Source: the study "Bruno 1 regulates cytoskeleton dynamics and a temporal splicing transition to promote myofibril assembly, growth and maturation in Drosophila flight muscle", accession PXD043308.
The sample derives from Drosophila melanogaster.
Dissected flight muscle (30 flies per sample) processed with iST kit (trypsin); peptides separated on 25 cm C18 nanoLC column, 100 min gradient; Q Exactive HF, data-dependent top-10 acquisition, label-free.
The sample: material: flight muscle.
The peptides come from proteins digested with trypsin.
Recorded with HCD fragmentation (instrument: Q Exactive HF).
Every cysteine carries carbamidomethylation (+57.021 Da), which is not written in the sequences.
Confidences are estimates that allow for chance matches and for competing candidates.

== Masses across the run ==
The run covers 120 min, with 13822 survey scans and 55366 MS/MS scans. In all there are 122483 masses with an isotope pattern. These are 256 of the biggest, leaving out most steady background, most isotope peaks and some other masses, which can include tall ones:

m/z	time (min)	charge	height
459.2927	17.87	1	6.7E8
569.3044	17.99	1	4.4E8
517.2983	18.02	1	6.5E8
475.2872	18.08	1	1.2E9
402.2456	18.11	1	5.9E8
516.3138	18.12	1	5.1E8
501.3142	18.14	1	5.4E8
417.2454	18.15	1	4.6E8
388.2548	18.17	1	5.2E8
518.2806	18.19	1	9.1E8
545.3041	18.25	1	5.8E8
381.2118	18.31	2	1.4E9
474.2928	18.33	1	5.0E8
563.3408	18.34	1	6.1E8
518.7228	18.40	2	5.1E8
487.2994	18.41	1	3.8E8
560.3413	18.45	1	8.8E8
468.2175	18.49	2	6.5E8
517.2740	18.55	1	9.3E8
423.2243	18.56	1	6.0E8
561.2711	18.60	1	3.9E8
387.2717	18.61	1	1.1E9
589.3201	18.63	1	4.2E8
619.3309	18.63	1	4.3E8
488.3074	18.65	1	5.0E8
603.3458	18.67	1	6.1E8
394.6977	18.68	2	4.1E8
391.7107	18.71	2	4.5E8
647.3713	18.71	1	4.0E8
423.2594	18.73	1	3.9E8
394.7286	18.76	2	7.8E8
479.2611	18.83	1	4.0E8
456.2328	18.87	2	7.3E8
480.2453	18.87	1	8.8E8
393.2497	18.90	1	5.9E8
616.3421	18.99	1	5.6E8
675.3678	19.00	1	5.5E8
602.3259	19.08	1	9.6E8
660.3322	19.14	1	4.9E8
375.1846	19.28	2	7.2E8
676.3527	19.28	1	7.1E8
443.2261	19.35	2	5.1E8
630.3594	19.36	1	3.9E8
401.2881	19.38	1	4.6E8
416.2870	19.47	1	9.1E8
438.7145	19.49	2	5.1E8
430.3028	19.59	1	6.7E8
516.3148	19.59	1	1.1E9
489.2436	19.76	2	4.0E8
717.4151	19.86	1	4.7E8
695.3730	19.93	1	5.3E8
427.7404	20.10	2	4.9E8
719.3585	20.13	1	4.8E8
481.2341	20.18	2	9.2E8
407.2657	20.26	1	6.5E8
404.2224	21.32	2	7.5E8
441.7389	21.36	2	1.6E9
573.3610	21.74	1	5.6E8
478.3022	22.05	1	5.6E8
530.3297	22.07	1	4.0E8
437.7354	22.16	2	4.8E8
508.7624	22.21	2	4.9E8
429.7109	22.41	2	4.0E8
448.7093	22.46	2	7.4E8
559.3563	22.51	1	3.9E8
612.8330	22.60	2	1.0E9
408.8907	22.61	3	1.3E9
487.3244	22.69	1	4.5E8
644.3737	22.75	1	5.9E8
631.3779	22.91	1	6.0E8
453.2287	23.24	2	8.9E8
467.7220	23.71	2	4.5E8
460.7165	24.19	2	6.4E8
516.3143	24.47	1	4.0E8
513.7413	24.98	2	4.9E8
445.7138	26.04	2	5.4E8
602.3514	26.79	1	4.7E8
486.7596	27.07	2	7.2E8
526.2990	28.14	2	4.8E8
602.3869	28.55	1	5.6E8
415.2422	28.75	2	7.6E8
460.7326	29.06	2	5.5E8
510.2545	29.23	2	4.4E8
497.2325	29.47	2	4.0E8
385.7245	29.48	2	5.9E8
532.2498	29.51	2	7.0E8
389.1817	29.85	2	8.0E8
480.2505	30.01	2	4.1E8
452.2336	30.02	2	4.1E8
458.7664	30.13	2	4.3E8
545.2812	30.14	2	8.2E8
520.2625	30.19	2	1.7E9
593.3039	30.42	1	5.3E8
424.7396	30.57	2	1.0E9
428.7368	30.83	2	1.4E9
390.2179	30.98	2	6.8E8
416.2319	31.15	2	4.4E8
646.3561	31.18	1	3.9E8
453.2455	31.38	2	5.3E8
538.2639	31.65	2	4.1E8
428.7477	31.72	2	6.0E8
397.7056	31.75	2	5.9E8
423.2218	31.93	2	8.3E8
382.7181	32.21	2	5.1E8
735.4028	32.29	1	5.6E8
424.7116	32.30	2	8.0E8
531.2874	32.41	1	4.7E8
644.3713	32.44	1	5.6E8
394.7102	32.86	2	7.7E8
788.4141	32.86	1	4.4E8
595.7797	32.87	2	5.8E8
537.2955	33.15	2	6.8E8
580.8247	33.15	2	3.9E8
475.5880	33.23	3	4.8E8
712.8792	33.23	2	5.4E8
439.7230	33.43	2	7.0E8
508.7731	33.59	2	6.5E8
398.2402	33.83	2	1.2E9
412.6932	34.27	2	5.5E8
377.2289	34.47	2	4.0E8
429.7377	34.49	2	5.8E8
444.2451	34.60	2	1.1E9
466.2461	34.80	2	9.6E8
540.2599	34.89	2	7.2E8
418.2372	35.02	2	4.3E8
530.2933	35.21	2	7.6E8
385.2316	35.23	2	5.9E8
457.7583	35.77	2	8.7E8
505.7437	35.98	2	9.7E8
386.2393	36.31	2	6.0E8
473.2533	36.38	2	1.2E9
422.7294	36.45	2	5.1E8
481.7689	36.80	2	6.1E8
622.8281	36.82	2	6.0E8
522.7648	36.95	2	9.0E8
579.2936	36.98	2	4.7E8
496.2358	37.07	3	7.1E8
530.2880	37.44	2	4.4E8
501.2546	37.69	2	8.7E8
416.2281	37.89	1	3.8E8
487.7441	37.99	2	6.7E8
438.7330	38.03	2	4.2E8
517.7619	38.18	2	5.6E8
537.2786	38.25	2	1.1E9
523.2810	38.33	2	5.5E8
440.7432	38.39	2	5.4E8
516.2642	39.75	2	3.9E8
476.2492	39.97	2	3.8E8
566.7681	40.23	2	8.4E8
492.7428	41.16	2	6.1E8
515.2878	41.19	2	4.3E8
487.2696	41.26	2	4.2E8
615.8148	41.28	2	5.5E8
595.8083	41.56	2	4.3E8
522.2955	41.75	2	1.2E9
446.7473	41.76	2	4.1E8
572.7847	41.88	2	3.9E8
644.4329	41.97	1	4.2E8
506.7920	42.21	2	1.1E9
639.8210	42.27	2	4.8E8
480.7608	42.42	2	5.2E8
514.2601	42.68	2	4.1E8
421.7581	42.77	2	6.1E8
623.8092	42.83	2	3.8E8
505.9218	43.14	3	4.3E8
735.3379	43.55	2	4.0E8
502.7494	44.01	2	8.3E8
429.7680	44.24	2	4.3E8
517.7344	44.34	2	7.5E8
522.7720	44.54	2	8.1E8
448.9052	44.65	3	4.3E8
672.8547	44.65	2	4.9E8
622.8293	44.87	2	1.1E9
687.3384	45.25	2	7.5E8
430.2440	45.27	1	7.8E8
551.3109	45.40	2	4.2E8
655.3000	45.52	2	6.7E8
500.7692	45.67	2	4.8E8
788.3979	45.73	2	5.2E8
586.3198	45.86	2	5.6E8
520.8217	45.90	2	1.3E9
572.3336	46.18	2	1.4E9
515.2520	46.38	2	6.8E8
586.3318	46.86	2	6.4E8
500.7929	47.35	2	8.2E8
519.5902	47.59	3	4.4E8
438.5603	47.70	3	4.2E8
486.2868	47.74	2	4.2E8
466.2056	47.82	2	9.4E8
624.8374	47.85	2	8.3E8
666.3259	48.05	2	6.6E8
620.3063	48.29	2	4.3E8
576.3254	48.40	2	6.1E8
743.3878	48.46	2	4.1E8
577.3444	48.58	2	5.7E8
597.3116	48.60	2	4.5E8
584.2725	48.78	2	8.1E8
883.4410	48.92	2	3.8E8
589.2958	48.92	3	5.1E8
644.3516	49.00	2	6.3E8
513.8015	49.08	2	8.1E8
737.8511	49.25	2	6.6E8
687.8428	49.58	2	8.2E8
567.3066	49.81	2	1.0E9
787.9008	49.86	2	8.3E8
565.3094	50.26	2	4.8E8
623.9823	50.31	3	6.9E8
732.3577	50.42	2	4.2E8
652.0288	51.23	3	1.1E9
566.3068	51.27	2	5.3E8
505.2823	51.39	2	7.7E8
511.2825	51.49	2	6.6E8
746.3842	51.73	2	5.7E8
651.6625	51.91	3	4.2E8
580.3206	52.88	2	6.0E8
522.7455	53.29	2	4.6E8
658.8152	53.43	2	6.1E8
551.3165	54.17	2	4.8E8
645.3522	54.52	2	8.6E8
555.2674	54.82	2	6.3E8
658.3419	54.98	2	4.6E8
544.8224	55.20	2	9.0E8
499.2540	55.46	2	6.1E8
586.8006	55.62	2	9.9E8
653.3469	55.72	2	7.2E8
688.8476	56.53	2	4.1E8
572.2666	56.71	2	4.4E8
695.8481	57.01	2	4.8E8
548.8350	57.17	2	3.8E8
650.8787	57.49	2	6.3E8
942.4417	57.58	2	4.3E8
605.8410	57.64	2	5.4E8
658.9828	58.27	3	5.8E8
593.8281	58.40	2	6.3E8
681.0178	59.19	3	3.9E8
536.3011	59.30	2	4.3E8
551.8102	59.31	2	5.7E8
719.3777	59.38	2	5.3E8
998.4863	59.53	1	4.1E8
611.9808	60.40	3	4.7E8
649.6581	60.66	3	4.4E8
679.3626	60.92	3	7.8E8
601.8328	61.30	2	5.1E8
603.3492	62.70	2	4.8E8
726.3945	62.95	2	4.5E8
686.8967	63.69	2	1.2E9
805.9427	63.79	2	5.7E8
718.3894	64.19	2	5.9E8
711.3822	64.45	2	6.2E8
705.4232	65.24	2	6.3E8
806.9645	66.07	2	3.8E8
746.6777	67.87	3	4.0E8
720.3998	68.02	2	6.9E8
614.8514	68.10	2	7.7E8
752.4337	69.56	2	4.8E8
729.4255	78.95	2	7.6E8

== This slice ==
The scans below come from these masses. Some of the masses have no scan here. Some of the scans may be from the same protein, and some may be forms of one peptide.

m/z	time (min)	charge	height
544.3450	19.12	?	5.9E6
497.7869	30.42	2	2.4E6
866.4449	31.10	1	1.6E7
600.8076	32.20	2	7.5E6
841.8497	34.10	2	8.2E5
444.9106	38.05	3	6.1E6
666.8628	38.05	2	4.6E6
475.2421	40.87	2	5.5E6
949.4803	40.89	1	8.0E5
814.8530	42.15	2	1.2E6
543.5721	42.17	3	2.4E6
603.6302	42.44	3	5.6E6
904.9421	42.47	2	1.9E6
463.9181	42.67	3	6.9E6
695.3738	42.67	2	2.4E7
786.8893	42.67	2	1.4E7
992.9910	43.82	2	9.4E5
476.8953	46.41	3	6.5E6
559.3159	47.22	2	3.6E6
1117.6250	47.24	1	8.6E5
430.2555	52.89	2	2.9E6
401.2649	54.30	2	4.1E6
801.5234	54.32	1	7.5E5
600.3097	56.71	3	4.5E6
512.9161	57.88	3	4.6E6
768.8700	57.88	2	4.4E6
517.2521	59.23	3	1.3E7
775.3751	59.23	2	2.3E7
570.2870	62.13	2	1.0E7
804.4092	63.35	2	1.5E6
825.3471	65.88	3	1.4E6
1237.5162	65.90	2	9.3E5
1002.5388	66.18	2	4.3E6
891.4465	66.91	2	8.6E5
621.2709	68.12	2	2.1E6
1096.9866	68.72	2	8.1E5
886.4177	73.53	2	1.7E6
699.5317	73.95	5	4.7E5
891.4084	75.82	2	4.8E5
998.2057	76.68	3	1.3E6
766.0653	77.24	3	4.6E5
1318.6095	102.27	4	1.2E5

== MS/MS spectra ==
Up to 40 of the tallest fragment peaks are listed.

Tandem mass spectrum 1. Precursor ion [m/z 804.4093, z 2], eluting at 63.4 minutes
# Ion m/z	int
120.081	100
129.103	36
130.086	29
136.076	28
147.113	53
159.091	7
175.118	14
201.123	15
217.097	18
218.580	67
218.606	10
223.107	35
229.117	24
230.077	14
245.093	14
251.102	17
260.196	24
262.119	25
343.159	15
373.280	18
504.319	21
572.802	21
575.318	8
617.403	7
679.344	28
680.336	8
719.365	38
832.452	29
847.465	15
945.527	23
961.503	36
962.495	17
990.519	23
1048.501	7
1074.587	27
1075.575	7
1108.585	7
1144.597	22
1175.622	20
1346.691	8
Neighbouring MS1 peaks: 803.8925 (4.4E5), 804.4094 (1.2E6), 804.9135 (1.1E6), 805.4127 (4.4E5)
Proposed peptide: DVSPTYILGSADTLR, strong
Protein: Integrin alpha-PS3 (scb, O44386)
Fragment assignments: 175.12 = y1; 575.32 = y5; 719.37 = y7; 832.45 = y8; 945.53 = y9; 1108.59 = y10; 136.08 = imm Y

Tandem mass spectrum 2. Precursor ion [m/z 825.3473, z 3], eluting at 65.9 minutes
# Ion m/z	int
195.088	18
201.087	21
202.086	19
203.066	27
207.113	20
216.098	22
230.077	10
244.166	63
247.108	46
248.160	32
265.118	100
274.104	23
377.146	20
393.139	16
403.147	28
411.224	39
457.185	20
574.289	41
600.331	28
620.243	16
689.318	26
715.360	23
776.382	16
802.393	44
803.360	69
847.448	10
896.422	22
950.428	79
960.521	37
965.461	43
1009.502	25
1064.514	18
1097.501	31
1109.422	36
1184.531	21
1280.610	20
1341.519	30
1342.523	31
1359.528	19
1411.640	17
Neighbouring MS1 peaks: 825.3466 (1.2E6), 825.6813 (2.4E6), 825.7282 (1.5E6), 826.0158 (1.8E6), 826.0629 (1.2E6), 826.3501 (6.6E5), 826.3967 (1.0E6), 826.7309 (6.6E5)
Proposed peptide: EYTNYGHFDYSFFNDYYTK, strong
Protein: Larval serum protein 1 alpha chain (Lsp1alpha, P11995)
Fragment assignments: 248.16 = y2; 411.22 = y3; 574.29 = y4; 689.32 = y5; 803.36 = y6; 950.43 = y7; 1097.50 = y8; 1184.53 = y9; 1359.53 = b11-H2O; 265.12 = a2; 195.09 = GH internal; 216.10 = TN internal; 230.08 = ND internal; 377.15 = FND internal; 393.14 = NDY internal; 457.19 = GHFD internal

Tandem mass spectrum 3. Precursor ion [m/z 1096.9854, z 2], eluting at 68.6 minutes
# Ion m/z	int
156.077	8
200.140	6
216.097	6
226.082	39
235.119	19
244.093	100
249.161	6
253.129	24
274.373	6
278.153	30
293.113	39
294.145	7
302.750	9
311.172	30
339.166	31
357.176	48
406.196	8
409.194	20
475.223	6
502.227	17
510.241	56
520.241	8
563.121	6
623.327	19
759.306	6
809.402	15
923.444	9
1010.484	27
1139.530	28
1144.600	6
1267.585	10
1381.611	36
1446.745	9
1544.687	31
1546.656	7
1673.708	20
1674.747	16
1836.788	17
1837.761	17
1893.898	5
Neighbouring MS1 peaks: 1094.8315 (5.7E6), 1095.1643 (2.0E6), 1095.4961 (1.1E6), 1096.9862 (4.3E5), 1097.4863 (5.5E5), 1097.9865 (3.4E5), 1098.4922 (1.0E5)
Proposed peptide: ENIYEYNQESNWLTMMK, very strong
Protein: Larval serum protein 1 alpha chain (Lsp1alpha, P11995)
Fragment assignments: 278.15 = y2; 409.19 = y3; 510.24 = y4; 623.33 = y5; 809.40 = y6; 923.44 = y7; 1010.48 = y8; 1139.53 = y9; 1267.59 = y10; 1381.61 = y11; 1544.69 = y12; 1673.71 = y13; 1836.79 = y14; 244.09 = b2; 357.18 = b3; 520.24 = b4; 226.08 = b2-H2O; 339.17 = b3-H2O; 502.23 = b4-H2O; 216.10 = a2; 293.11 = YE internal; 406.20 = IYE internal

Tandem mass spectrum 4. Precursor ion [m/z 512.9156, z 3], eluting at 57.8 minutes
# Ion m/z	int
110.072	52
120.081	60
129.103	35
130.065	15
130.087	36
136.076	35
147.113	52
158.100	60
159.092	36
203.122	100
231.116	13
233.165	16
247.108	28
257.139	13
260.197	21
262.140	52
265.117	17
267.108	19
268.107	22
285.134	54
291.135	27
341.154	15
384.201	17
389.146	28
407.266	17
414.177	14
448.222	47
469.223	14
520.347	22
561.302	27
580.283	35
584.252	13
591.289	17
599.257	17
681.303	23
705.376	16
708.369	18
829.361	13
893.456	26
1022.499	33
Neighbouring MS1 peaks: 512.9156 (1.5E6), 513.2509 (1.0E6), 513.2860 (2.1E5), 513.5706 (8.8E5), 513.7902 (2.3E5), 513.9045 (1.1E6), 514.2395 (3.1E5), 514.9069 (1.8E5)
Proposed peptide: MVFHEGQFLWDK, very strong
Protein: Larval serum protein 1 alpha chain (Lsp1alpha, P11995)
Fragment assignments: 147.11 = y1; 262.14 = y2; 448.22 = y3; 561.30 = y4; 708.37 = y5; 893.46 = y7; 1022.50 = y8; 580.28 = y9^2+; 231.12 = b2; 829.36 = b7; 129.10 = y1-H2O; 130.09 = y1-NH3; 203.12 = a2; 257.14 = FH-CO internal; 267.11 = HE internal; 285.13 = FH internal; 384.20 = VFH internal; 414.18 = FHE internal; 110.07 = imm H; 120.08 = imm F; 159.09 = imm W

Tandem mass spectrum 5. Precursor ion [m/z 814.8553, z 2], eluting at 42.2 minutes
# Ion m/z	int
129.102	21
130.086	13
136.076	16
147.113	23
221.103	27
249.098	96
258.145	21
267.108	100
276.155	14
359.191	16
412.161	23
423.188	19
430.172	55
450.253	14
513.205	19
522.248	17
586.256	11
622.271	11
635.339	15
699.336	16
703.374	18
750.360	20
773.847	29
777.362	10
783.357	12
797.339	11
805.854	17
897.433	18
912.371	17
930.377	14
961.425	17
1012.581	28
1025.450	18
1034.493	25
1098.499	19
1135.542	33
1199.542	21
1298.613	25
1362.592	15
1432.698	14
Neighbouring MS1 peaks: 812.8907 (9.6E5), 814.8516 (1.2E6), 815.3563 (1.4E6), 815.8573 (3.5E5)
Proposed peptide: EHYTHFDLYM[+15.9949]EK, very strong
Protein: Larval serum protein 1 alpha chain (Lsp1alpha, P11995)
Fragment assignments: 147.11 = y1; 276.16 = y2; 423.19 = y3; 586.26 = y4; 699.34 = y5; 961.43 = y7; 1098.50 = y8; 1199.54 = y9; 1362.59 = y10; 267.11 = b2; 430.17 = b3; 930.38 = b7; 129.10 = y1-H2O; 130.09 = y1-NH3; 258.15 = y2-H2O; 359.19 = y3-CH4SO; 635.34 = y5-CH4SO; 897.43 = y7-CH4SO; 1034.49 = y8-CH4SO; 1135.54 = y9-CH4SO; 1298.61 = y10-CH4SO; 249.10 = b2-H2O; 412.16 = b3-H2O; 513.21 = b4-H2O; 797.34 = b6-H2O; 912.37 = b7-H2O; 1025.45 = b8-H2O; 805.85 = precursor-H2O^2+; 136.08 = imm Y

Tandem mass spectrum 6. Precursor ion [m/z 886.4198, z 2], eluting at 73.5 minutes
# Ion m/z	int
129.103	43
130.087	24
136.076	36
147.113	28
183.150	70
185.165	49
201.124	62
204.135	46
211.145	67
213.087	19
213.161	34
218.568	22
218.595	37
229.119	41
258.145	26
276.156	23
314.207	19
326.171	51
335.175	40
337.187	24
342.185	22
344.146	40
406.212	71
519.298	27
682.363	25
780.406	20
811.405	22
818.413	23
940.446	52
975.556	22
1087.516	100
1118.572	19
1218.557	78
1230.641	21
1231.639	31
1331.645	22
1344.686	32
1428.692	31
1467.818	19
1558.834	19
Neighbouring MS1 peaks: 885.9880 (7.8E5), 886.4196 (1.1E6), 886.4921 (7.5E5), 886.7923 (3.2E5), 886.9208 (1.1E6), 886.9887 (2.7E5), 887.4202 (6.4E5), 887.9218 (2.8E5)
Proposed peptide: VEDPLMFEEYIAMGK, very strong
Protein: Larval serum protein 1 alpha chain (Lsp1alpha, P11995)
Fragment assignments: 147.11 = y1; 204.14 = y2; 335.18 = y3; 406.21 = y4; 519.30 = y5; 682.36 = y6; 811.41 = y7; 940.45 = y8; 1087.52 = y9; 1218.56 = y10; 1331.65 = y11; 1428.69 = y12; 229.12 = b2; 344.15 = b3; 129.10 = y1-H2O; 130.09 = y1-NH3; 201.12 = a2; 183.15 = PL-CO internal; 211.15 = PL internal; 213.09 = DP internal; 326.17 = DPL internal; 342.19 = PLM internal; 136.08 = imm Y

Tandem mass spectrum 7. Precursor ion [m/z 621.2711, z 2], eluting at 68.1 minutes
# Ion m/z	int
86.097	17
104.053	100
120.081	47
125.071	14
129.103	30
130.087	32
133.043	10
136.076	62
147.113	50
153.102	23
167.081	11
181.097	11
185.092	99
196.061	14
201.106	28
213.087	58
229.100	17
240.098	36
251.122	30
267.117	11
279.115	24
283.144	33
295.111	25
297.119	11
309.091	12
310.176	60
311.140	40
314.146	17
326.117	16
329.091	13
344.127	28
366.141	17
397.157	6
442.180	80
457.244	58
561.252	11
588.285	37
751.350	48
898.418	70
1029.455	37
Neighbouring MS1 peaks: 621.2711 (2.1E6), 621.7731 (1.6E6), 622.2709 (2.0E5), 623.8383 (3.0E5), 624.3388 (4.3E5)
Proposed peptide: DPMFYMFYK, very strong
Protein: Larval serum protein 1 alpha chain (Lsp1alpha, P11995)
Fragment assignments: 147.11 = y1; 310.18 = y2; 457.24 = y3; 588.29 = y4; 751.35 = y5; 898.42 = y6; 1029.46 = y7; 213.09 = b2; 344.13 = b3; 129.10 = y1-H2O; 130.09 = y1-NH3; 326.12 = b3-H2O; 185.09 = a2; 201.11 = PM-CO internal; 229.10 = PM internal; 251.12 = MF-CO internal; 267.12 = YM-CO internal; 279.12 = MF internal; 283.14 = FY-CO internal; 295.11 = YM internal; 311.14 = FY internal; 442.18 = MFY internal; 104.05 = imm M; 120.08 = imm F; 136.08 = imm Y

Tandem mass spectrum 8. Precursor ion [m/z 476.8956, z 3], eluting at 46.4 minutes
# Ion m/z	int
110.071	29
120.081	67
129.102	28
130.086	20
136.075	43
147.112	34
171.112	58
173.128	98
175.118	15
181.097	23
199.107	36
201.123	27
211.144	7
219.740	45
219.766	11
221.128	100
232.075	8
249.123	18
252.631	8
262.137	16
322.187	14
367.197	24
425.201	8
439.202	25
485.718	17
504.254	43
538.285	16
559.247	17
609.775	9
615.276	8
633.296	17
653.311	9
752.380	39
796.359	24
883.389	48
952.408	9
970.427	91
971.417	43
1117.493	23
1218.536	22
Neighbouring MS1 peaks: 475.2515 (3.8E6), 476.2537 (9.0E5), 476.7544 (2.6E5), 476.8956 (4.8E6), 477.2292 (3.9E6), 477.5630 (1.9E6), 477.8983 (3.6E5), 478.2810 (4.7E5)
Proposed peptide: IPTFSSYEHGYK, strong
Protein: Larval serum protein 1 alpha chain (Lsp1alpha, P11995)
Fragment assignments: 147.11 = y1; 367.20 = y3; 504.25 = y4; 252.63 = y4^2+; 633.30 = y5; 796.36 = y6; 883.39 = y7; 970.43 = y8; 485.72 = y8^2+; 1117.49 = y9; 559.25 = y9^2+; 1218.54 = y10; 609.78 = y10^2+; 439.20 = y11^3+; 211.14 = b2; 129.10 = y1-H2O; 130.09 = y1-NH3; 952.41 = y8-H2O; 171.11 = PT-CO internal; 181.10 = PT-H2O internal; 199.11 = PT internal; 221.13 = TF-CO internal; 249.12 = TF internal; 110.07 = imm H; 120.08 = imm F; 136.08 = imm Y

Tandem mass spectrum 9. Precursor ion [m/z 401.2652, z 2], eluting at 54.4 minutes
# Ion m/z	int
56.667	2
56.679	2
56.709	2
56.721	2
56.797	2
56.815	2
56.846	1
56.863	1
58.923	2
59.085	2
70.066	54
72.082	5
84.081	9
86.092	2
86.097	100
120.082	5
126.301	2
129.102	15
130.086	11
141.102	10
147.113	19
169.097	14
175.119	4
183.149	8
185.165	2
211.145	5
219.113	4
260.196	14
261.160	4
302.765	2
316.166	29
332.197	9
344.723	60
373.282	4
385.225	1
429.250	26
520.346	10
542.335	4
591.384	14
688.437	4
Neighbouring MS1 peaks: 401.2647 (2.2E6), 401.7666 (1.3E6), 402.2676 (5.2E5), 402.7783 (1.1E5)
Proposed peptide: LPAFIIK, very strong
Protein: Isoform B of Pyruvate dehydrogenase E1 component subunit beta, mitochondrial (Pdhb, Q7K5K3-2)
Fragment assignments: 147.11 = y1; 260.20 = y2; 373.28 = y3; 520.35 = y4; 591.38 = y5; 688.44 = y6; 344.72 = y6^2+; 211.15 = b2; 429.25 = b4; 542.34 = b5; 129.10 = y1-H2O; 130.09 = y1-NH3; 183.15 = a2; 141.10 = PA-CO internal; 169.10 = PA internal; 219.11 = AF internal; 261.16 = FI internal; 316.17 = PAF internal; 332.20 = AFI internal; 70.07 = imm P; 84.08 = imm K-NH3; 86.10 = imm L/I; 120.08 = imm F

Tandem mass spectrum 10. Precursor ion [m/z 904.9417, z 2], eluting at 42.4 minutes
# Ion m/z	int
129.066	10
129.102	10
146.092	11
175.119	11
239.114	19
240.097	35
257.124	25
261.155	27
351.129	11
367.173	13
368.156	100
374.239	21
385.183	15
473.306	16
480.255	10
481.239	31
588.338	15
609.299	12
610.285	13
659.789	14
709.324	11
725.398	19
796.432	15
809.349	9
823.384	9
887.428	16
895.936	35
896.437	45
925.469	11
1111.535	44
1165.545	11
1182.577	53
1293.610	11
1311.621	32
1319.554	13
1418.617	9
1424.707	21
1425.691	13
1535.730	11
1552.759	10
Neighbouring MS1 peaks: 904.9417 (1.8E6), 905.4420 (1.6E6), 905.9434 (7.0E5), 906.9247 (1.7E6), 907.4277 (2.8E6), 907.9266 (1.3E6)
Proposed peptide: QQQLEAGEEAHDVLNK, very strong
Protein: Large ribosomal subunit protein mL43 (mRpL43, Q9W1L1)
Fragment assignments: 261.16 = y2; 374.24 = y3; 473.31 = y4; 588.34 = y5; 725.40 = y6; 796.43 = y7; 925.47 = y8; 1111.54 = y10; 1182.58 = y11; 1311.62 = y12; 1424.71 = y13; 1552.76 = y14; 257.12 = b2; 385.18 = b3; 129.10 = y1-H2O; 1165.55 = y11-NH3; 1293.61 = y12-H2O; 1535.73 = y14-NH3; 239.11 = b2-H2O; 240.10 = b2-NH3; 367.17 = b3-H2O; 368.16 = b3-NH3; 480.26 = b4-H2O; 481.24 = b4-NH3; 609.30 = b5-H2O; 610.29 = b5-NH3; 1319.55 = b12-NH3; 659.79 = b12-H2O^2+; 1418.62 = b13-NH3; 709.32 = b13-H2O^2+; 823.38 = b15-NH3^2+; 895.94 = precursor-H2O^2+; 896.44 = precursor-NH3^2+; 129.07 = AG internal

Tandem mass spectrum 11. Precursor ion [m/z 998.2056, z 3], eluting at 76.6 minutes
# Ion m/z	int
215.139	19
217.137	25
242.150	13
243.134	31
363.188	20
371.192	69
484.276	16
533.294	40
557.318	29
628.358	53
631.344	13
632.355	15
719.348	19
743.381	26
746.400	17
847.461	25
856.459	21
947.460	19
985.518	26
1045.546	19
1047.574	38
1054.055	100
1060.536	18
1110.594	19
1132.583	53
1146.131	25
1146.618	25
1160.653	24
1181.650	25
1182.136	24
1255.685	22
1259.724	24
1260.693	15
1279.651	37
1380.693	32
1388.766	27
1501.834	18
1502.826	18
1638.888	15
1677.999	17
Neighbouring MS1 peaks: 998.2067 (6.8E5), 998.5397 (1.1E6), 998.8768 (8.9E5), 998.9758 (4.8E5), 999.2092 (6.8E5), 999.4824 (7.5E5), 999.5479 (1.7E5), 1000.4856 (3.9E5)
Proposed peptide: LEQLFAALPQNEHLEVLSLTNVGLTDK, very strong
Protein: Tropomodulin, isoform N (tmod, A0A0B4K6N4)
Fragment assignments: 363.19 = y3; 533.29 = y5; 632.36 = y6; 746.40 = y7; 847.46 = y8; 1047.57 = y10; 1160.65 = y11; 1259.72 = y12; 1388.77 = y13; 1501.83 = y14; 1638.89 = y15; 1054.06 = y19^2+; 1110.59 = y20^2+; 1146.13 = y21^2+; 1181.65 = y22^2+; 243.13 = b2; 371.19 = b3; 484.28 = b4; 631.34 = b5; 1045.55 = y19-NH3^2+; 215.14 = a2; 242.15 = QL internal; 719.35 = PQNEHL internal; 1502.83 = y14 iso1

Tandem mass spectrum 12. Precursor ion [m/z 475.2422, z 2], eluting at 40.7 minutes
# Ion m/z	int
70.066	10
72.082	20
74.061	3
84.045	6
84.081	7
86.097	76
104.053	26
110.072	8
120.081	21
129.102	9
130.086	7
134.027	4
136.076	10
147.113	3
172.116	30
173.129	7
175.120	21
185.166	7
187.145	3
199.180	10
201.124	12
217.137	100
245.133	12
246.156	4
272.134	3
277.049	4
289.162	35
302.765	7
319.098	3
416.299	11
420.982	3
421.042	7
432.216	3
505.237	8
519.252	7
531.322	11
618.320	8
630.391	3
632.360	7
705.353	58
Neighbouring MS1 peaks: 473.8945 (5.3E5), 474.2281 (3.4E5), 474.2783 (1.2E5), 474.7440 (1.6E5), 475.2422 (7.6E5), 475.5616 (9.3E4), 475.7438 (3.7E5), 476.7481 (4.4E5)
Proposed peptide: MISLTDNR, very strong
Protein: Larval serum protein 1 alpha chain (Lsp1alpha, P11995)
Fragment assignments: 175.12 = y1; 289.16 = y2; 505.24 = y4; 618.32 = y5; 705.35 = y6; 245.13 = b2; 272.13 = y2-NH3; 217.14 = a2; 173.13 = IS-CO internal; 201.12 = IS internal; 74.06 = imm T; 86.10 = imm L/I; 104.05 = imm M

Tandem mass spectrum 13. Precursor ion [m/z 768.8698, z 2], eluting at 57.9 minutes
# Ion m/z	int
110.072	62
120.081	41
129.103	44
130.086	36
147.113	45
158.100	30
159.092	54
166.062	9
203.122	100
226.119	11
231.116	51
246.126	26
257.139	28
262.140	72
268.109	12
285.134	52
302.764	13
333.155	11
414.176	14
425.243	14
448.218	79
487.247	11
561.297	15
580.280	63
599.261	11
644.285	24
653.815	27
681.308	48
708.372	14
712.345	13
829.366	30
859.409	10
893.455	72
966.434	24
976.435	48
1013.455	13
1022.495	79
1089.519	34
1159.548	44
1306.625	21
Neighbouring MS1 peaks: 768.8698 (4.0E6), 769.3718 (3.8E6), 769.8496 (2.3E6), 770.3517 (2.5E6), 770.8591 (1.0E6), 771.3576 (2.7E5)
The same neutral mass as scan 4, in a different charge state and at about the same time. The peaks in common include scan 4's b7, y1, y2, y3, y5, y7, y8 and y9^2+.
Proposed peptide: MVFHEGQFLWDK, very strong
Protein: Larval serum protein 1 alpha chain (Lsp1alpha, P11995)
Fragment assignments: 147.11 = y1; 262.14 = y2; 448.22 = y3; 708.37 = y5; 893.46 = y7; 1022.50 = y8; 1159.55 = y9; 580.28 = y9^2+; 1306.63 = y10; 653.82 = y10^2+; 231.12 = b2; 644.29 = b5; 829.37 = b7; 976.44 = b8; 1089.52 = b9; 129.10 = y1-H2O; 130.09 = y1-NH3; 203.12 = a2; 257.14 = FH-CO internal; 285.13 = FH internal; 333.16 = GQF internal; 414.18 = FHE internal; 110.07 = imm H; 120.08 = imm F; 159.09 = imm W

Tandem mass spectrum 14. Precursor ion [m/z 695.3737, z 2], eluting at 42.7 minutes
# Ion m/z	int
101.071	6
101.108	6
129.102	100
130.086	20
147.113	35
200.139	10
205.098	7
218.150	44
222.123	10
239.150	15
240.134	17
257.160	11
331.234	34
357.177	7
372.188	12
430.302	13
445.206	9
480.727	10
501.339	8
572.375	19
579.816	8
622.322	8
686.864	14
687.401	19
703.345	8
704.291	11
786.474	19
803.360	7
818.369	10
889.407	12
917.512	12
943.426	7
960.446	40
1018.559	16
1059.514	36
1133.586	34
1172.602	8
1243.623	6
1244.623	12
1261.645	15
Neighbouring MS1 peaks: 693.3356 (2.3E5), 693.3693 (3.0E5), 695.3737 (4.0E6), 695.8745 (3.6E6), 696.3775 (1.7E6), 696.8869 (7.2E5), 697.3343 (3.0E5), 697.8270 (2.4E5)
Proposed peptide: KQDTMVDAAVLAK, very strong
Protein: Isoform A of Arginine kinase 1 (Argk1, P48610-2) (or a close relative)
Fragment assignments: 147.11 = y1; 218.15 = y2; 331.23 = y3; 430.30 = y4; 501.34 = y5; 572.38 = y6; 687.40 = y7; 786.47 = y8; 917.51 = y9; 1018.56 = y10; 1133.59 = y11; 1261.65 = y12; 257.16 = b2; 372.19 = b3; 703.35 = b6; 818.37 = b7; 889.41 = b8; 445.21 = b8^2+; 960.45 = b9; 480.73 = b9^2+; 1059.51 = b10; 1172.60 = b11; 622.32 = b12^2+; 129.10 = y1-H2O; 130.09 = y1-NH3; 200.14 = y2-H2O; 1244.62 = y12-NH3; 239.15 = b2-H2O; 240.13 = b2-NH3; 943.43 = b9-NH3; 101.11 = a1; 686.86 = precursor-NH3^2+; 357.18 = VDAA internal; 101.07 = imm Q

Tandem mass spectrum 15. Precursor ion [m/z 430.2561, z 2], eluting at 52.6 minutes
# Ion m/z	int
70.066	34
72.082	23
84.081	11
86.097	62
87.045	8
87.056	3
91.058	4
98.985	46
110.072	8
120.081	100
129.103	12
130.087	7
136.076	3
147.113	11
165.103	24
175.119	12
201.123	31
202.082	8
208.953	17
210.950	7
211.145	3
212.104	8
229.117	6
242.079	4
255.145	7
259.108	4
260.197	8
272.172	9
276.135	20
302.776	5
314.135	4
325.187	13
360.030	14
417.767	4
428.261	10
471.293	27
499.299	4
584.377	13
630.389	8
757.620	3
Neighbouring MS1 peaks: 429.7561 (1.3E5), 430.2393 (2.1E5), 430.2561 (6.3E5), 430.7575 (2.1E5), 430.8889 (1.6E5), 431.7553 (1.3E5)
Proposed peptide: FQLPNLK, strong
Protein: PRA1 family protein (Jwa, Q9VJ59)
Fragment assignments: 147.11 = y1; 260.20 = y2; 471.29 = y4; 584.38 = y5; 276.14 = b2; 129.10 = y1-H2O; 130.09 = y1-NH3; 259.11 = b2-NH3; 211.15 = LP internal; 212.10 = PN internal; 325.19 = LPN internal; 70.07 = imm P; 84.08 = imm K-NH3; 86.10 = imm L/I; 87.06 = imm N; 120.08 = imm F

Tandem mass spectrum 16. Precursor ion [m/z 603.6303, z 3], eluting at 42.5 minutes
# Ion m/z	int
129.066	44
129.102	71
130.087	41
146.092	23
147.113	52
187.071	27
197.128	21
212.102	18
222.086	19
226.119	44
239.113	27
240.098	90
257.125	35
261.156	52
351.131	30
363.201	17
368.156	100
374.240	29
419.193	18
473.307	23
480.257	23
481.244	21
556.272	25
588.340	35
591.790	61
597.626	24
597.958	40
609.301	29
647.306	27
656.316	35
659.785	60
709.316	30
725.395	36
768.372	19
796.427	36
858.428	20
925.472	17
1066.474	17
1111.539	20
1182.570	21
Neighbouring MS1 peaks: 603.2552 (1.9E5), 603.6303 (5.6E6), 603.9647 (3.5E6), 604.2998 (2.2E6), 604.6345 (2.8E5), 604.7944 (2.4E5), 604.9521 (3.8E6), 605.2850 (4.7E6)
The same neutral mass as scan 10, at another charge and at about the same time. Recurring here: that scan's y3, y4, y5, y6, y7, y8, y10 and y11.
Proposed peptide: QQQLEAGEEAHDVLNK, very strong
Protein: Large ribosomal subunit protein mL43 (mRpL43, Q9W1L1)
Fragment assignments: 147.11 = y1; 261.16 = y2; 374.24 = y3; 473.31 = y4; 588.34 = y5; 725.40 = y6; 363.20 = y6^2+; 796.43 = y7; 925.47 = y8; 1111.54 = y10; 556.27 = y10^2+; 1182.57 = y11; 591.79 = y11^2+; 656.32 = y12^2+; 257.13 = b2; 129.10 = y1-H2O; 130.09 = y1-NH3; 647.31 = y12-H2O^2+; 768.37 = y14-NH3^2+; 239.11 = b2-H2O; 240.10 = b2-NH3; 368.16 = b3-NH3; 480.26 = b4-H2O; 481.24 = b4-NH3; 609.30 = b5-H2O; 1066.47 = b10-H2O; 659.79 = b12-H2O^2+; 709.32 = b13-H2O^2+; 597.63 = precursor-H2O^3+; 597.96 = precursor-NH3^3+; 129.07 = AG internal; 187.07 = GE internal

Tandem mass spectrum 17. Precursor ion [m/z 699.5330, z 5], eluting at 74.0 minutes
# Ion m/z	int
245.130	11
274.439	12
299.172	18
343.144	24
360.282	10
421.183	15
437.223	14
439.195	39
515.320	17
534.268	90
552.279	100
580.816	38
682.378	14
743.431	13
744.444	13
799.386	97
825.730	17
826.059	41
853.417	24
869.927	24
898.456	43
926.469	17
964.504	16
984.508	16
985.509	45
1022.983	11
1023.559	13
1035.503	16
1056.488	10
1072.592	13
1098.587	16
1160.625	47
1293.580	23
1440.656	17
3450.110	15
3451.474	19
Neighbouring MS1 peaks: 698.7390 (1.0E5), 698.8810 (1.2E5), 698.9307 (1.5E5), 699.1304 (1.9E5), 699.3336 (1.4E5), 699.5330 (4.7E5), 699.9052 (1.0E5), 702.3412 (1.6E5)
Proposed peptide: HVDSLPFGYPFDREINEYEFHVPNMYFK selected as M+3, strong
Protein: Larval serum protein 1 alpha chain (Lsp1alpha, P11995)
Fragment assignments: 799.39 = y6; 898.46 = y7; 1035.50 = y8; 825.73 = y19^3+; 439.20 = b4; 552.28 = b5; 853.42 = b8; 421.18 = b4-H2O; 534.27 = b5-H2O; 245.13 = PF internal; 343.14 = PNM internal; 826.06 = y19^3+ iso1

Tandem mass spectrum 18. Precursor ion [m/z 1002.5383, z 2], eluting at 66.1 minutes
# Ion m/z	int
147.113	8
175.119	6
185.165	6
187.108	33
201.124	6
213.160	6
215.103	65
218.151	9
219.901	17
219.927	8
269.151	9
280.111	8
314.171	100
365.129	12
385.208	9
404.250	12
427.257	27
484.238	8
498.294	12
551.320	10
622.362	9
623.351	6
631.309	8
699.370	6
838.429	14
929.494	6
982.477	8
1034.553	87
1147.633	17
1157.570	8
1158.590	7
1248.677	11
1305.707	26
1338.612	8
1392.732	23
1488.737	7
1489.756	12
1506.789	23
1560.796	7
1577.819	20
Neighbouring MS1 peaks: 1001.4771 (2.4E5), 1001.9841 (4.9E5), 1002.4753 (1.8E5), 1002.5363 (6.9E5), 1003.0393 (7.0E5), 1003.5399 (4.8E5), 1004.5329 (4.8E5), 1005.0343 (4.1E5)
Proposed peptide: DVVIANSGTLPVSEAFSVAK, very strong
Protein: Peptidyl-prolyl cis-trans isomerase (Dmel\CG2852, Q9W227)
Fragment assignments: 147.11 = y1; 218.15 = y2; 404.25 = y4; 551.32 = y5; 622.36 = y6; 838.43 = y8; 1034.55 = y10; 1147.63 = y11; 1248.68 = y12; 1305.71 = y13; 1392.73 = y14; 1506.79 = y15; 1577.82 = y16; 215.10 = b2; 314.17 = b3; 427.26 = b4; 498.29 = b5; 699.37 = b7; 201.12 = y2-NH3; 1489.76 = y15-NH3; 1560.80 = y16-NH3; 187.11 = a2; 185.17 = VI-CO internal; 213.16 = VI internal; 484.24 = PVSEA internal; 631.31 = PVSEAF internal

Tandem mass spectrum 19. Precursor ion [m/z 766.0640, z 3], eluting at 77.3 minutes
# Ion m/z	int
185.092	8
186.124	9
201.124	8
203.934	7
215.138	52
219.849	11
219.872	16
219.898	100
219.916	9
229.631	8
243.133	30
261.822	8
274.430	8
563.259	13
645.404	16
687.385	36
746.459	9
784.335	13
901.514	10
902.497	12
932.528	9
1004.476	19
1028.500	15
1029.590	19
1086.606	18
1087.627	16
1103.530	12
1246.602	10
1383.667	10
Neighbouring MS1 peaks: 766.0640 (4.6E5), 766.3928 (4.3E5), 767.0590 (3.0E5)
Proposed peptide: MWHTEVPSIQGPWTPFLLR selected as M+1, strong
Protein: Large ribosomal subunit protein mL43 (mRpL43, Q9W1L1)
Fragment assignments: 645.40 = y5; 746.46 = y6; 932.53 = y7; 1029.59 = y8; 1086.61 = y9; 784.34 = b6; 1004.48 = b17^2+

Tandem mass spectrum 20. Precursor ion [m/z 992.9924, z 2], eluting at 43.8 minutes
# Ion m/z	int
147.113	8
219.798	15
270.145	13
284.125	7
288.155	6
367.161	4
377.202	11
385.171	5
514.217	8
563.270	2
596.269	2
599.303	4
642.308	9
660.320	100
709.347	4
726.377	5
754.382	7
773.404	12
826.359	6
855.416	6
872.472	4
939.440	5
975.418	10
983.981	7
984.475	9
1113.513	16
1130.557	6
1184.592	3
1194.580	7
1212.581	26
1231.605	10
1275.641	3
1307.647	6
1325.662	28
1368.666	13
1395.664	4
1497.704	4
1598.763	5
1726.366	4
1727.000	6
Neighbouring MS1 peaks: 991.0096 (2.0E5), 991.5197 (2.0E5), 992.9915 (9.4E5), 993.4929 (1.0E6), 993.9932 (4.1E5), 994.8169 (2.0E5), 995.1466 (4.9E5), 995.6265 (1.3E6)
Proposed peptide: TSVVTEHTEEVIPGETEK, very strong
Protein: Tropomodulin, isoform N (tmod, A0A0B4K6N4)
Fragment assignments: 147.11 = y1; 377.20 = y3; 563.27 = y5; 660.32 = y6; 773.40 = y7; 872.47 = y8; 1130.56 = y10; 1231.61 = y11; 1368.67 = y12; 1497.70 = y13; 1598.76 = y14; 288.16 = b3; 754.38 = b7; 855.42 = b8; 984.48 = b9; 1113.51 = b10; 1212.58 = b11; 1325.66 = b12; 642.31 = y6-H2O; 270.15 = b3-H2O; 599.30 = b6-H2O; 1194.58 = b11-H2O; 1307.65 = b12-H2O; 726.38 = a7; 983.98 = precursor-H2O^2+; 284.13 = PGE internal; 385.17 = PGET internal; 514.22 = PGETE internal

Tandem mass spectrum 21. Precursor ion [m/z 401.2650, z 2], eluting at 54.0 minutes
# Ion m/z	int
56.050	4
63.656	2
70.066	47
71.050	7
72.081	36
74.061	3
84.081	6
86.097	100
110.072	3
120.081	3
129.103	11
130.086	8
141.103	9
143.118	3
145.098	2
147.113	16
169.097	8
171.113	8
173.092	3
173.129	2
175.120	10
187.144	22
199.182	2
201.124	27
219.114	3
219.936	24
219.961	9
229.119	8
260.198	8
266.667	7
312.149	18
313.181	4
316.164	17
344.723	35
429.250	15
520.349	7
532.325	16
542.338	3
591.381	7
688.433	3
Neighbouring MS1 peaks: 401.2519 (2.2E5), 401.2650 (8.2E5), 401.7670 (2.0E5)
Same precursor as scan 9 and at about the same time. The peaks in common include scan 9's b4, b5, y1, y2, y4, y5, y6 and y6^2+.
Proposed peptide: LPAFIIK, very strong
Protein: Isoform B of Pyruvate dehydrogenase E1 component subunit beta, mitochondrial (Pdhb, Q7K5K3-2)
Fragment assignments: 147.11 = y1; 260.20 = y2; 520.35 = y4; 591.38 = y5; 688.43 = y6; 344.72 = y6^2+; 429.25 = b4; 542.34 = b5; 129.10 = y1-H2O; 130.09 = y1-NH3; 141.10 = PA-CO internal; 169.10 = PA internal; 219.11 = AF internal; 316.16 = PAF internal; 70.07 = imm P; 84.08 = imm K-NH3; 86.10 = imm L/I; 120.08 = imm F

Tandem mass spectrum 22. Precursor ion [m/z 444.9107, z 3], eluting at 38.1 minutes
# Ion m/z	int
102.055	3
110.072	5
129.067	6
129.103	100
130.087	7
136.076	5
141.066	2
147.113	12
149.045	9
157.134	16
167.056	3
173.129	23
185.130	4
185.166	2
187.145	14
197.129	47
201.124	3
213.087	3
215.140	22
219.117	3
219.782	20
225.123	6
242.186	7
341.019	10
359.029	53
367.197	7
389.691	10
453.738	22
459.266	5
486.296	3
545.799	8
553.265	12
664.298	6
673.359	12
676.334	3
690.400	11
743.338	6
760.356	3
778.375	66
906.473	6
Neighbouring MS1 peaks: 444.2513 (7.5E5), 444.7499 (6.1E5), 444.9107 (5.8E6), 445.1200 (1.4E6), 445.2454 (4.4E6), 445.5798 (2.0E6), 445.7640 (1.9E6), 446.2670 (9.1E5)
Proposed peptide: ELALKPQGEGYK, very strong
Protein: Peptidyl-prolyl cis-trans isomerase (Dmel\CG2852, Q9W227)
Fragment assignments: 147.11 = y1; 367.20 = y3; 553.27 = y5; 778.38 = y7; 389.69 = y7^2+; 906.47 = y8; 453.74 = y8^2+; 545.80 = y10^2+; 129.10 = y1-H2O; 130.09 = y1-NH3; 664.30 = y6-NH3; 760.36 = y7-H2O; 225.12 = b2-H2O; 102.06 = a1; 215.14 = a2; 136.08 = imm Y

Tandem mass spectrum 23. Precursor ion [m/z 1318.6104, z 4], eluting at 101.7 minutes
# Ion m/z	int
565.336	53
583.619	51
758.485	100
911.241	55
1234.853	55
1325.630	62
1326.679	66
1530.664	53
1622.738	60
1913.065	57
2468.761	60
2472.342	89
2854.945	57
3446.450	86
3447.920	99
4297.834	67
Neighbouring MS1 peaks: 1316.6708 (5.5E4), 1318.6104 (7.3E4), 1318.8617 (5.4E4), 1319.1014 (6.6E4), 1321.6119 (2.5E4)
Proposed peptide: no confident match

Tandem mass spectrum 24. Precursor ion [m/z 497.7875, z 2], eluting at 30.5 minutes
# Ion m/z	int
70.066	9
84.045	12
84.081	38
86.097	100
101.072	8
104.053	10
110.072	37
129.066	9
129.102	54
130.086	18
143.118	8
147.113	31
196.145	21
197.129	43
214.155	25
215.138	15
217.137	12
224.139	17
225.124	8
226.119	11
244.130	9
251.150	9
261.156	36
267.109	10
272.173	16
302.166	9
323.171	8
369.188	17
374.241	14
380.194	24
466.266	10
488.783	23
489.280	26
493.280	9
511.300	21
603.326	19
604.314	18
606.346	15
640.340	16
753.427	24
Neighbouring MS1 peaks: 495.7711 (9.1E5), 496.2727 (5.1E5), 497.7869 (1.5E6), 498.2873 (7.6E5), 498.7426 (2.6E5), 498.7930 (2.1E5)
Proposed peptide: QLIEHINK, very strong
Protein: Tropomodulin, isoform N (tmod, A0A0B4K6N4)
Fragment assignments: 147.11 = y1; 261.16 = y2; 374.24 = y3; 511.30 = y4; 640.34 = y5; 753.43 = y6; 129.10 = y1-H2O; 130.09 = y1-NH3; 244.13 = y2-NH3; 224.14 = b2-H2O; 225.12 = b2-NH3; 466.27 = b4-H2O; 603.33 = b5-H2O; 604.31 = b5-NH3; 302.17 = b5-H2O^2+; 101.07 = a1; 214.16 = a2; 488.78 = precursor-H2O^2+; 489.28 = precursor-NH3^2+; 251.15 = HI internal; 267.11 = EH internal; 380.19 = IEH internal; 493.28 = LIEH internal; 84.05 = imm E-H2O; 84.08 = imm K-NH3; 86.10 = imm L/I; 110.07 = imm H

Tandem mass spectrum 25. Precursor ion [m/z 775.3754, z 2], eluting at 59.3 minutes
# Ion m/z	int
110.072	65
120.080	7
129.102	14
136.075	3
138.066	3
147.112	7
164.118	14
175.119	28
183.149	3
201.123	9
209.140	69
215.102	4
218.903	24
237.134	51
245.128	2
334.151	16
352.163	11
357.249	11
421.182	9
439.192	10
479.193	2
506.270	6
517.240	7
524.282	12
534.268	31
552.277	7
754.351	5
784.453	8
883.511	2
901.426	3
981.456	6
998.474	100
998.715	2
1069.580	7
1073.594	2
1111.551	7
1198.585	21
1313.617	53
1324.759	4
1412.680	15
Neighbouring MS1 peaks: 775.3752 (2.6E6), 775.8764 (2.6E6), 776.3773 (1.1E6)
Proposed peptide: HVDSLPFGYPFDR, very strong
Protein: Larval serum protein 1 alpha chain (Lsp1alpha, P11995)
Fragment assignments: 175.12 = y1; 534.27 = y4; 754.35 = y6; 901.43 = y7; 998.47 = y8; 1111.55 = y9; 1198.59 = y10; 1313.62 = y11; 1412.68 = y12; 237.13 = b2; 352.16 = b3; 439.19 = b4; 552.28 = b5; 517.24 = y4-NH3; 981.46 = y8-NH3; 334.15 = b3-H2O; 421.18 = b4-H2O; 209.14 = a2; 524.28 = a5; 201.12 = SL internal; 215.10 = VD internal; 245.13 = PF internal; 110.07 = imm H; 120.08 = imm F; 136.08 = imm Y

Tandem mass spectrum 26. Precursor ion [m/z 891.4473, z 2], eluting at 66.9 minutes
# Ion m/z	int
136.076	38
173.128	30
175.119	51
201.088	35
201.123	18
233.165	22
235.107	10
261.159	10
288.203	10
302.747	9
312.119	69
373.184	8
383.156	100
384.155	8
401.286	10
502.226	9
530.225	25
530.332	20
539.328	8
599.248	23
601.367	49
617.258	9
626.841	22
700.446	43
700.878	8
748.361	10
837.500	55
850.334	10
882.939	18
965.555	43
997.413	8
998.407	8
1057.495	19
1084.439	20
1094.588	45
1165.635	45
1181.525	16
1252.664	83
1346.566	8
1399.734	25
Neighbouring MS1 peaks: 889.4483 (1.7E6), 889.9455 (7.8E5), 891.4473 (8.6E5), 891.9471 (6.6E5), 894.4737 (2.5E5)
Proposed peptide: [-17.0265]-QAEAFSAEQHVAEILR, very strong
Protein: Isoform B of Pyruvate dehydrogenase E1 component subunit beta, mitochondrial (Pdhb, Q7K5K3-2)
Fragment assignments: 175.12 = y1; 288.20 = y2; 401.29 = y3; 530.33 = y4; 601.37 = y5; 837.50 = y7; 965.56 = y8; 1094.59 = y9; 1165.64 = y10; 1252.66 = y11; 626.84 = y11^2+; 1399.73 = y12; 312.12 = b3; 383.16 = b4; 530.23 = b5; 617.26 = b6; 1181.53 = b11; 599.25 = b6-H2O; 882.94 = precursor-NH3^2+; 201.09 = AE internal; 235.11 = FS internal

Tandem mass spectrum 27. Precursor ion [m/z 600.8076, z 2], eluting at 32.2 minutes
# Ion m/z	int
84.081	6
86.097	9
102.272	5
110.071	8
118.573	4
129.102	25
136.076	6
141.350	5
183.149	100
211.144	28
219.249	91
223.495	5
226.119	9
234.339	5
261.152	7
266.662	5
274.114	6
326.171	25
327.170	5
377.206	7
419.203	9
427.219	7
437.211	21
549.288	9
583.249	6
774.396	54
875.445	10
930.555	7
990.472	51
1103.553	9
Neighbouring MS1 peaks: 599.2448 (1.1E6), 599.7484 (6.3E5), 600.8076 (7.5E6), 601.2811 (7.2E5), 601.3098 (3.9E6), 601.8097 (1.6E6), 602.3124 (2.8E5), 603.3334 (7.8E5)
Proposed peptide: PLDTPQTATEK, very strong
Protein: Large ribosomal subunit protein mL43 (mRpL43, Q9W1L1)
Fragment assignments: 377.21 = y3; 549.29 = y5; 774.40 = y7; 875.45 = y8; 990.47 = y9; 1103.55 = y10; 211.14 = b2; 326.17 = b3; 427.22 = b4; 129.10 = y1-H2O; 183.15 = a2; 226.12 = PQ internal; 84.08 = imm K-NH3; 86.10 = imm L/I

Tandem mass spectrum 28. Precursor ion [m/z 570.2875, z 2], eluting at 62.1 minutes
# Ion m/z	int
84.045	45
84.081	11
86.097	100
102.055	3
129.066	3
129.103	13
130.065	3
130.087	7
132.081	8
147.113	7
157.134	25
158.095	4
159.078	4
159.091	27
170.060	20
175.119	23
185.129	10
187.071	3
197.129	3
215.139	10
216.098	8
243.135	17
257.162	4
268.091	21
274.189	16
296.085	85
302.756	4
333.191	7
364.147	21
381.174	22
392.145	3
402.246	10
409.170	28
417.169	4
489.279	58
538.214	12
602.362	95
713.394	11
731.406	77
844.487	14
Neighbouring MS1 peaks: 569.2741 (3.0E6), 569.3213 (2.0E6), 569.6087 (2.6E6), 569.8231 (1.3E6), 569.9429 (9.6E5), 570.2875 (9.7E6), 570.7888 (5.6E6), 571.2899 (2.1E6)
Proposed peptide: no confident match

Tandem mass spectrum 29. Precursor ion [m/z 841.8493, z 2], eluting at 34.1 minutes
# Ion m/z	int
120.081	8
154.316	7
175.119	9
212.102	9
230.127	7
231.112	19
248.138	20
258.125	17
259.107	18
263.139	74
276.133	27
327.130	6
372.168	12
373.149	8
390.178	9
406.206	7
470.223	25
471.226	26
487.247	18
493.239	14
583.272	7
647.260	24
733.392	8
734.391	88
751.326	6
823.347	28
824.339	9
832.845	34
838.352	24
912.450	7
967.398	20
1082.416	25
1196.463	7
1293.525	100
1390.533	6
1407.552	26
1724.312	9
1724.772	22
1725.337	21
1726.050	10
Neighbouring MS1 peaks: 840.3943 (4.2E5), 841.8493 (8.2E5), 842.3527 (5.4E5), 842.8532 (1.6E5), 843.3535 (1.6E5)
Proposed peptide: QFNPNDESEESSSGR, very strong
Protein: Battenin (Cln3, Q8SXL8)
Fragment assignments: 175.12 = y1; 406.21 = y4; 493.24 = y5; 751.33 = y7; 838.35 = y8; 967.40 = y9; 1082.42 = y10; 1196.46 = y11; 1293.53 = y12; 647.26 = y12^2+; 1407.55 = y13; 276.13 = b2; 390.18 = b3; 1390.53 = y13-NH3; 258.13 = b2-H2O; 259.11 = b2-NH3; 372.17 = b3-H2O; 373.15 = b3-NH3; 583.27 = b5-H2O; 248.14 = a2; 832.85 = precursor-H2O^2+; 212.10 = NP internal; 327.13 = PND internal; 120.08 = imm F

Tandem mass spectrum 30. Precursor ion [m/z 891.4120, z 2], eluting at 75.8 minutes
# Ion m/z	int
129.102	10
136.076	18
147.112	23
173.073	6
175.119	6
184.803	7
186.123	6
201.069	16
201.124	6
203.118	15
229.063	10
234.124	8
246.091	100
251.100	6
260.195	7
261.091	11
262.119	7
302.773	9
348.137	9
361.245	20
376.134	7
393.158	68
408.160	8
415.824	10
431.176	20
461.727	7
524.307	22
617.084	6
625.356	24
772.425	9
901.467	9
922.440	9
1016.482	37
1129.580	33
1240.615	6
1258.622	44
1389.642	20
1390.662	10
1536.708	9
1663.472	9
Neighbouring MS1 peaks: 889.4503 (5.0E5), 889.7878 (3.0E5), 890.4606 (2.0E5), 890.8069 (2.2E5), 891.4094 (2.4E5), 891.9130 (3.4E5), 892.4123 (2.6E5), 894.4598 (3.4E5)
Proposed peptide: MNFMEIDEFTYTLK, very strong
Protein: Larval serum protein 1 alpha chain (Lsp1alpha, P11995)
Fragment assignments: 147.11 = y1; 260.20 = y2; 361.25 = y3; 524.31 = y4; 625.36 = y5; 772.43 = y6; 901.47 = y7; 1016.48 = y8; 1129.58 = y9; 1258.62 = y10; 1389.64 = y11; 1536.71 = y12; 246.09 = b2; 393.16 = b3; 129.10 = y1-H2O; 1240.62 = y10-H2O; 229.06 = b2-NH3; 376.13 = b3-NH3; 234.12 = NF-CO internal; 261.09 = ME internal; 262.12 = NF internal; 408.16 = FME internal; 136.08 = imm Y

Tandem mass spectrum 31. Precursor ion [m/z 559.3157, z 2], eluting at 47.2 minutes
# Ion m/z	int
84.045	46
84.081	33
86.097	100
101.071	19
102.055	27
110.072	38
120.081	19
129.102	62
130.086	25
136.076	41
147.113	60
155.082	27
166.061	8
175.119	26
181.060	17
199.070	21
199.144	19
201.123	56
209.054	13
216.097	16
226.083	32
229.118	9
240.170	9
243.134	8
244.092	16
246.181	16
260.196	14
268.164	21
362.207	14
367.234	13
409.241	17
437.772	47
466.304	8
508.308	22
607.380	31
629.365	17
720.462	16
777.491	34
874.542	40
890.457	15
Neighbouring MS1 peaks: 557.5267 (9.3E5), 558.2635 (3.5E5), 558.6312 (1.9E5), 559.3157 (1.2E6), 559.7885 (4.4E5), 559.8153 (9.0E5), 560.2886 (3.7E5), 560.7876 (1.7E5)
Proposed peptide: ENPGIVVYVK, very strong
Protein: Large ribosomal subunit protein mL43 (mRpL43, Q9W1L1)
Fragment assignments: 147.11 = y1; 246.18 = y2; 409.24 = y3; 508.31 = y4; 607.38 = y5; 720.46 = y6; 777.49 = y7; 874.54 = y8; 437.77 = y8^2+; 244.09 = b2; 129.10 = y1-H2O; 130.09 = y1-NH3; 226.08 = b2-H2O; 102.06 = a1; 216.10 = a2; 155.08 = PG internal; 199.14 = VV internal; 268.16 = PGI internal; 362.21 = VVY internal; 367.23 = PGIV internal; 466.30 = PGIVV internal; 629.37 = PGIVVY internal; 84.05 = imm E-H2O; 84.08 = imm K-NH3; 86.10 = imm L/I; 136.08 = imm Y

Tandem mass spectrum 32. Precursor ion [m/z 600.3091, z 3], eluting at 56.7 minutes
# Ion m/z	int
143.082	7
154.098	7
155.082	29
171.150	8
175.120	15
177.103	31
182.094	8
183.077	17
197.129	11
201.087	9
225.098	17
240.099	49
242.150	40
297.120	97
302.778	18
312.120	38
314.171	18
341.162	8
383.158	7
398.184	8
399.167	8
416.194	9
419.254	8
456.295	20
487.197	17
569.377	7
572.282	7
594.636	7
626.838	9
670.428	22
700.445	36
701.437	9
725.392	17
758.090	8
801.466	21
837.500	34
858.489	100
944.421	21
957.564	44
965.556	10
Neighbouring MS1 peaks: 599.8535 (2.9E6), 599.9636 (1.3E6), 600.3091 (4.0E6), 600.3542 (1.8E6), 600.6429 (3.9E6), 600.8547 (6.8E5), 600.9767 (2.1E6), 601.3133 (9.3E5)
Against scan 26, the neutral mass is about 17.03 Da heavier. The peaks in common include scan 26's y1, y7, y8 and y11^2+.
Proposed peptide: QAEAFSAEQHVAEILR, strong
Protein: Isoform B of Pyruvate dehydrogenase E1 component subunit beta, mitochondrial (Pdhb, Q7K5K3-2)
Fragment assignments: 175.12 = y1; 700.45 = y6; 837.50 = y7; 419.25 = y7^2+; 965.56 = y8; 626.84 = y11^2+; 182.09 = b2-H2O; 183.08 = b2-NH3; 312.12 = b3-NH3; 383.16 = b4-NH3; 944.42 = b9-H2O; 594.64 = precursor-NH3^3+; 314.17 = AEI internal

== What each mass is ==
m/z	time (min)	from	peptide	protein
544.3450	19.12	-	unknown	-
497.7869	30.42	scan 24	QLIEHINK	tmod
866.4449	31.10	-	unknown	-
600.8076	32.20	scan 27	PLDTPQTATEK	mRpL43
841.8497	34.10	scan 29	QFNPNDESEESSSGR	Cln3
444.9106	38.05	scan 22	ELALKPQGEGYK	Peptidyl-prolyl cis-trans isomerase (Q9W227)
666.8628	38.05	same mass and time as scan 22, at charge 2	ELALKPQGEGYK	Peptidyl-prolyl cis-trans isomerase (Q9W227)
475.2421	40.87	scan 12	MISLTDNR	Lsp1alpha
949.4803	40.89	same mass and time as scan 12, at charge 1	MISLTDNR	Lsp1alpha
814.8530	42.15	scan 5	EHYTHFDLYM[+15.9949]EK	Lsp1alpha
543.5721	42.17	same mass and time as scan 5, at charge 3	EHYTHFDLYM[+15.9949]EK	Lsp1alpha
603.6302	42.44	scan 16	QQQLEAGEEAHDVLNK	mRpL43
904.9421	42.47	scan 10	QQQLEAGEEAHDVLNK	mRpL43
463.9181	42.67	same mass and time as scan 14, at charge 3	KQDTMVDAAVLAK	Argk1 (or a close relative)
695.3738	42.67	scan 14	KQDTMVDAAVLAK	Argk1 (or a close relative)
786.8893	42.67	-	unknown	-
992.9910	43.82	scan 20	TSVVTEHTEEVIPGETEK	tmod
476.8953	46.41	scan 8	IPTFSSYEHGYK	Lsp1alpha
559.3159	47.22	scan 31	ENPGIVVYVK	mRpL43
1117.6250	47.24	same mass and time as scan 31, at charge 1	ENPGIVVYVK	mRpL43
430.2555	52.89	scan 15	FQLPNLK	Jwa
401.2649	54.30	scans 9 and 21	LPAFIIK	Pdhb
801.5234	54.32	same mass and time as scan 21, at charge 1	LPAFIIK	Pdhb
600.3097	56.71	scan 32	QAEAFSAEQHVAEILR	Pdhb
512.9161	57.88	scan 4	MVFHEGQFLWDK	Lsp1alpha
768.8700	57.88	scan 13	MVFHEGQFLWDK	Lsp1alpha
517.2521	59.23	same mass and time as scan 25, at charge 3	HVDSLPFGYPFDR	Lsp1alpha
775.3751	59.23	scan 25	HVDSLPFGYPFDR	Lsp1alpha
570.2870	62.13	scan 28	unknown	-
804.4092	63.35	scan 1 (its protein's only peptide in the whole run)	DVSPTYILGSADTLR	scb (rests on one peptide)
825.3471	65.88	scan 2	EYTNYGHFDYSFFNDYYTK	Lsp1alpha
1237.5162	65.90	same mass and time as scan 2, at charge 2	EYTNYGHFDYSFFNDYYTK	Lsp1alpha
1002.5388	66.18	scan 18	DVVIANSGTLPVSEAFSVAK	Peptidyl-prolyl cis-trans isomerase (Q9W227)
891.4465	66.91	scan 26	[-17.0265]-QAEAFSAEQHVAEILR	Pdhb
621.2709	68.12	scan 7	DPMFYMFYK	Lsp1alpha
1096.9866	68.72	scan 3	ENIYEYNQESNWLTMMK	Lsp1alpha
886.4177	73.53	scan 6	VEDPLMFEEYIAMGK	Lsp1alpha
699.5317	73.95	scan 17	HVDSLPFGYPFDREINEYEFHVPNMYFK selected as M+3	Lsp1alpha
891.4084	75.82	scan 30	MNFMEIDEFTYTLK	Lsp1alpha
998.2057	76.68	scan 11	LEQLFAALPQNEHLEVLSLTNVGLTDK	tmod
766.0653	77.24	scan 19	MWHTEVPSIQGPWTPFLLR selected as M+1	mRpL43
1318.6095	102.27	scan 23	unknown	-

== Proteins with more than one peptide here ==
- Scans 2, 3, 4, 5, 6, 7, 8, 12, 13, 17, 25 and 30: 11 peptides of Larval serum protein 1 alpha chain (Lsp1alpha, P11995). These scans cover residues 46-60, 67-78, 202-213, 274-290, 509-517, 572-583, 627-648, 749-776 and 794-812 of its 816 residues.
- Scans 9, 21, 26 and 32: 2 peptides of Isoform B of Pyruvate dehydrogenase E1 component subunit beta, mitochondrial (Pdhb, Q7K5K3-2). These scans cover residues 230-245 and 261-267 of its 273 residues.
- Scans 10, 16, 19, 27 and 31: 4 peptides of Large ribosomal subunit protein mL43 (mRpL43, Q9W1L1). These scans cover residues 59-68, 121-139, 156-166 and 173-188 of its 192 residues.
- Scans 11, 20 and 24: 3 peptides of Tropomodulin, isoform N (tmod, A0A0B4K6N4). These scans cover residues 25-42, 151-158 and 303-329 of its 567 residues.
- Scans 18 and 22: 2 peptides of Peptidyl-prolyl cis-trans isomerase (Dmel\CG2852, Q9W227). These scans cover residues 63-74 and 181-200 of its 205 residues.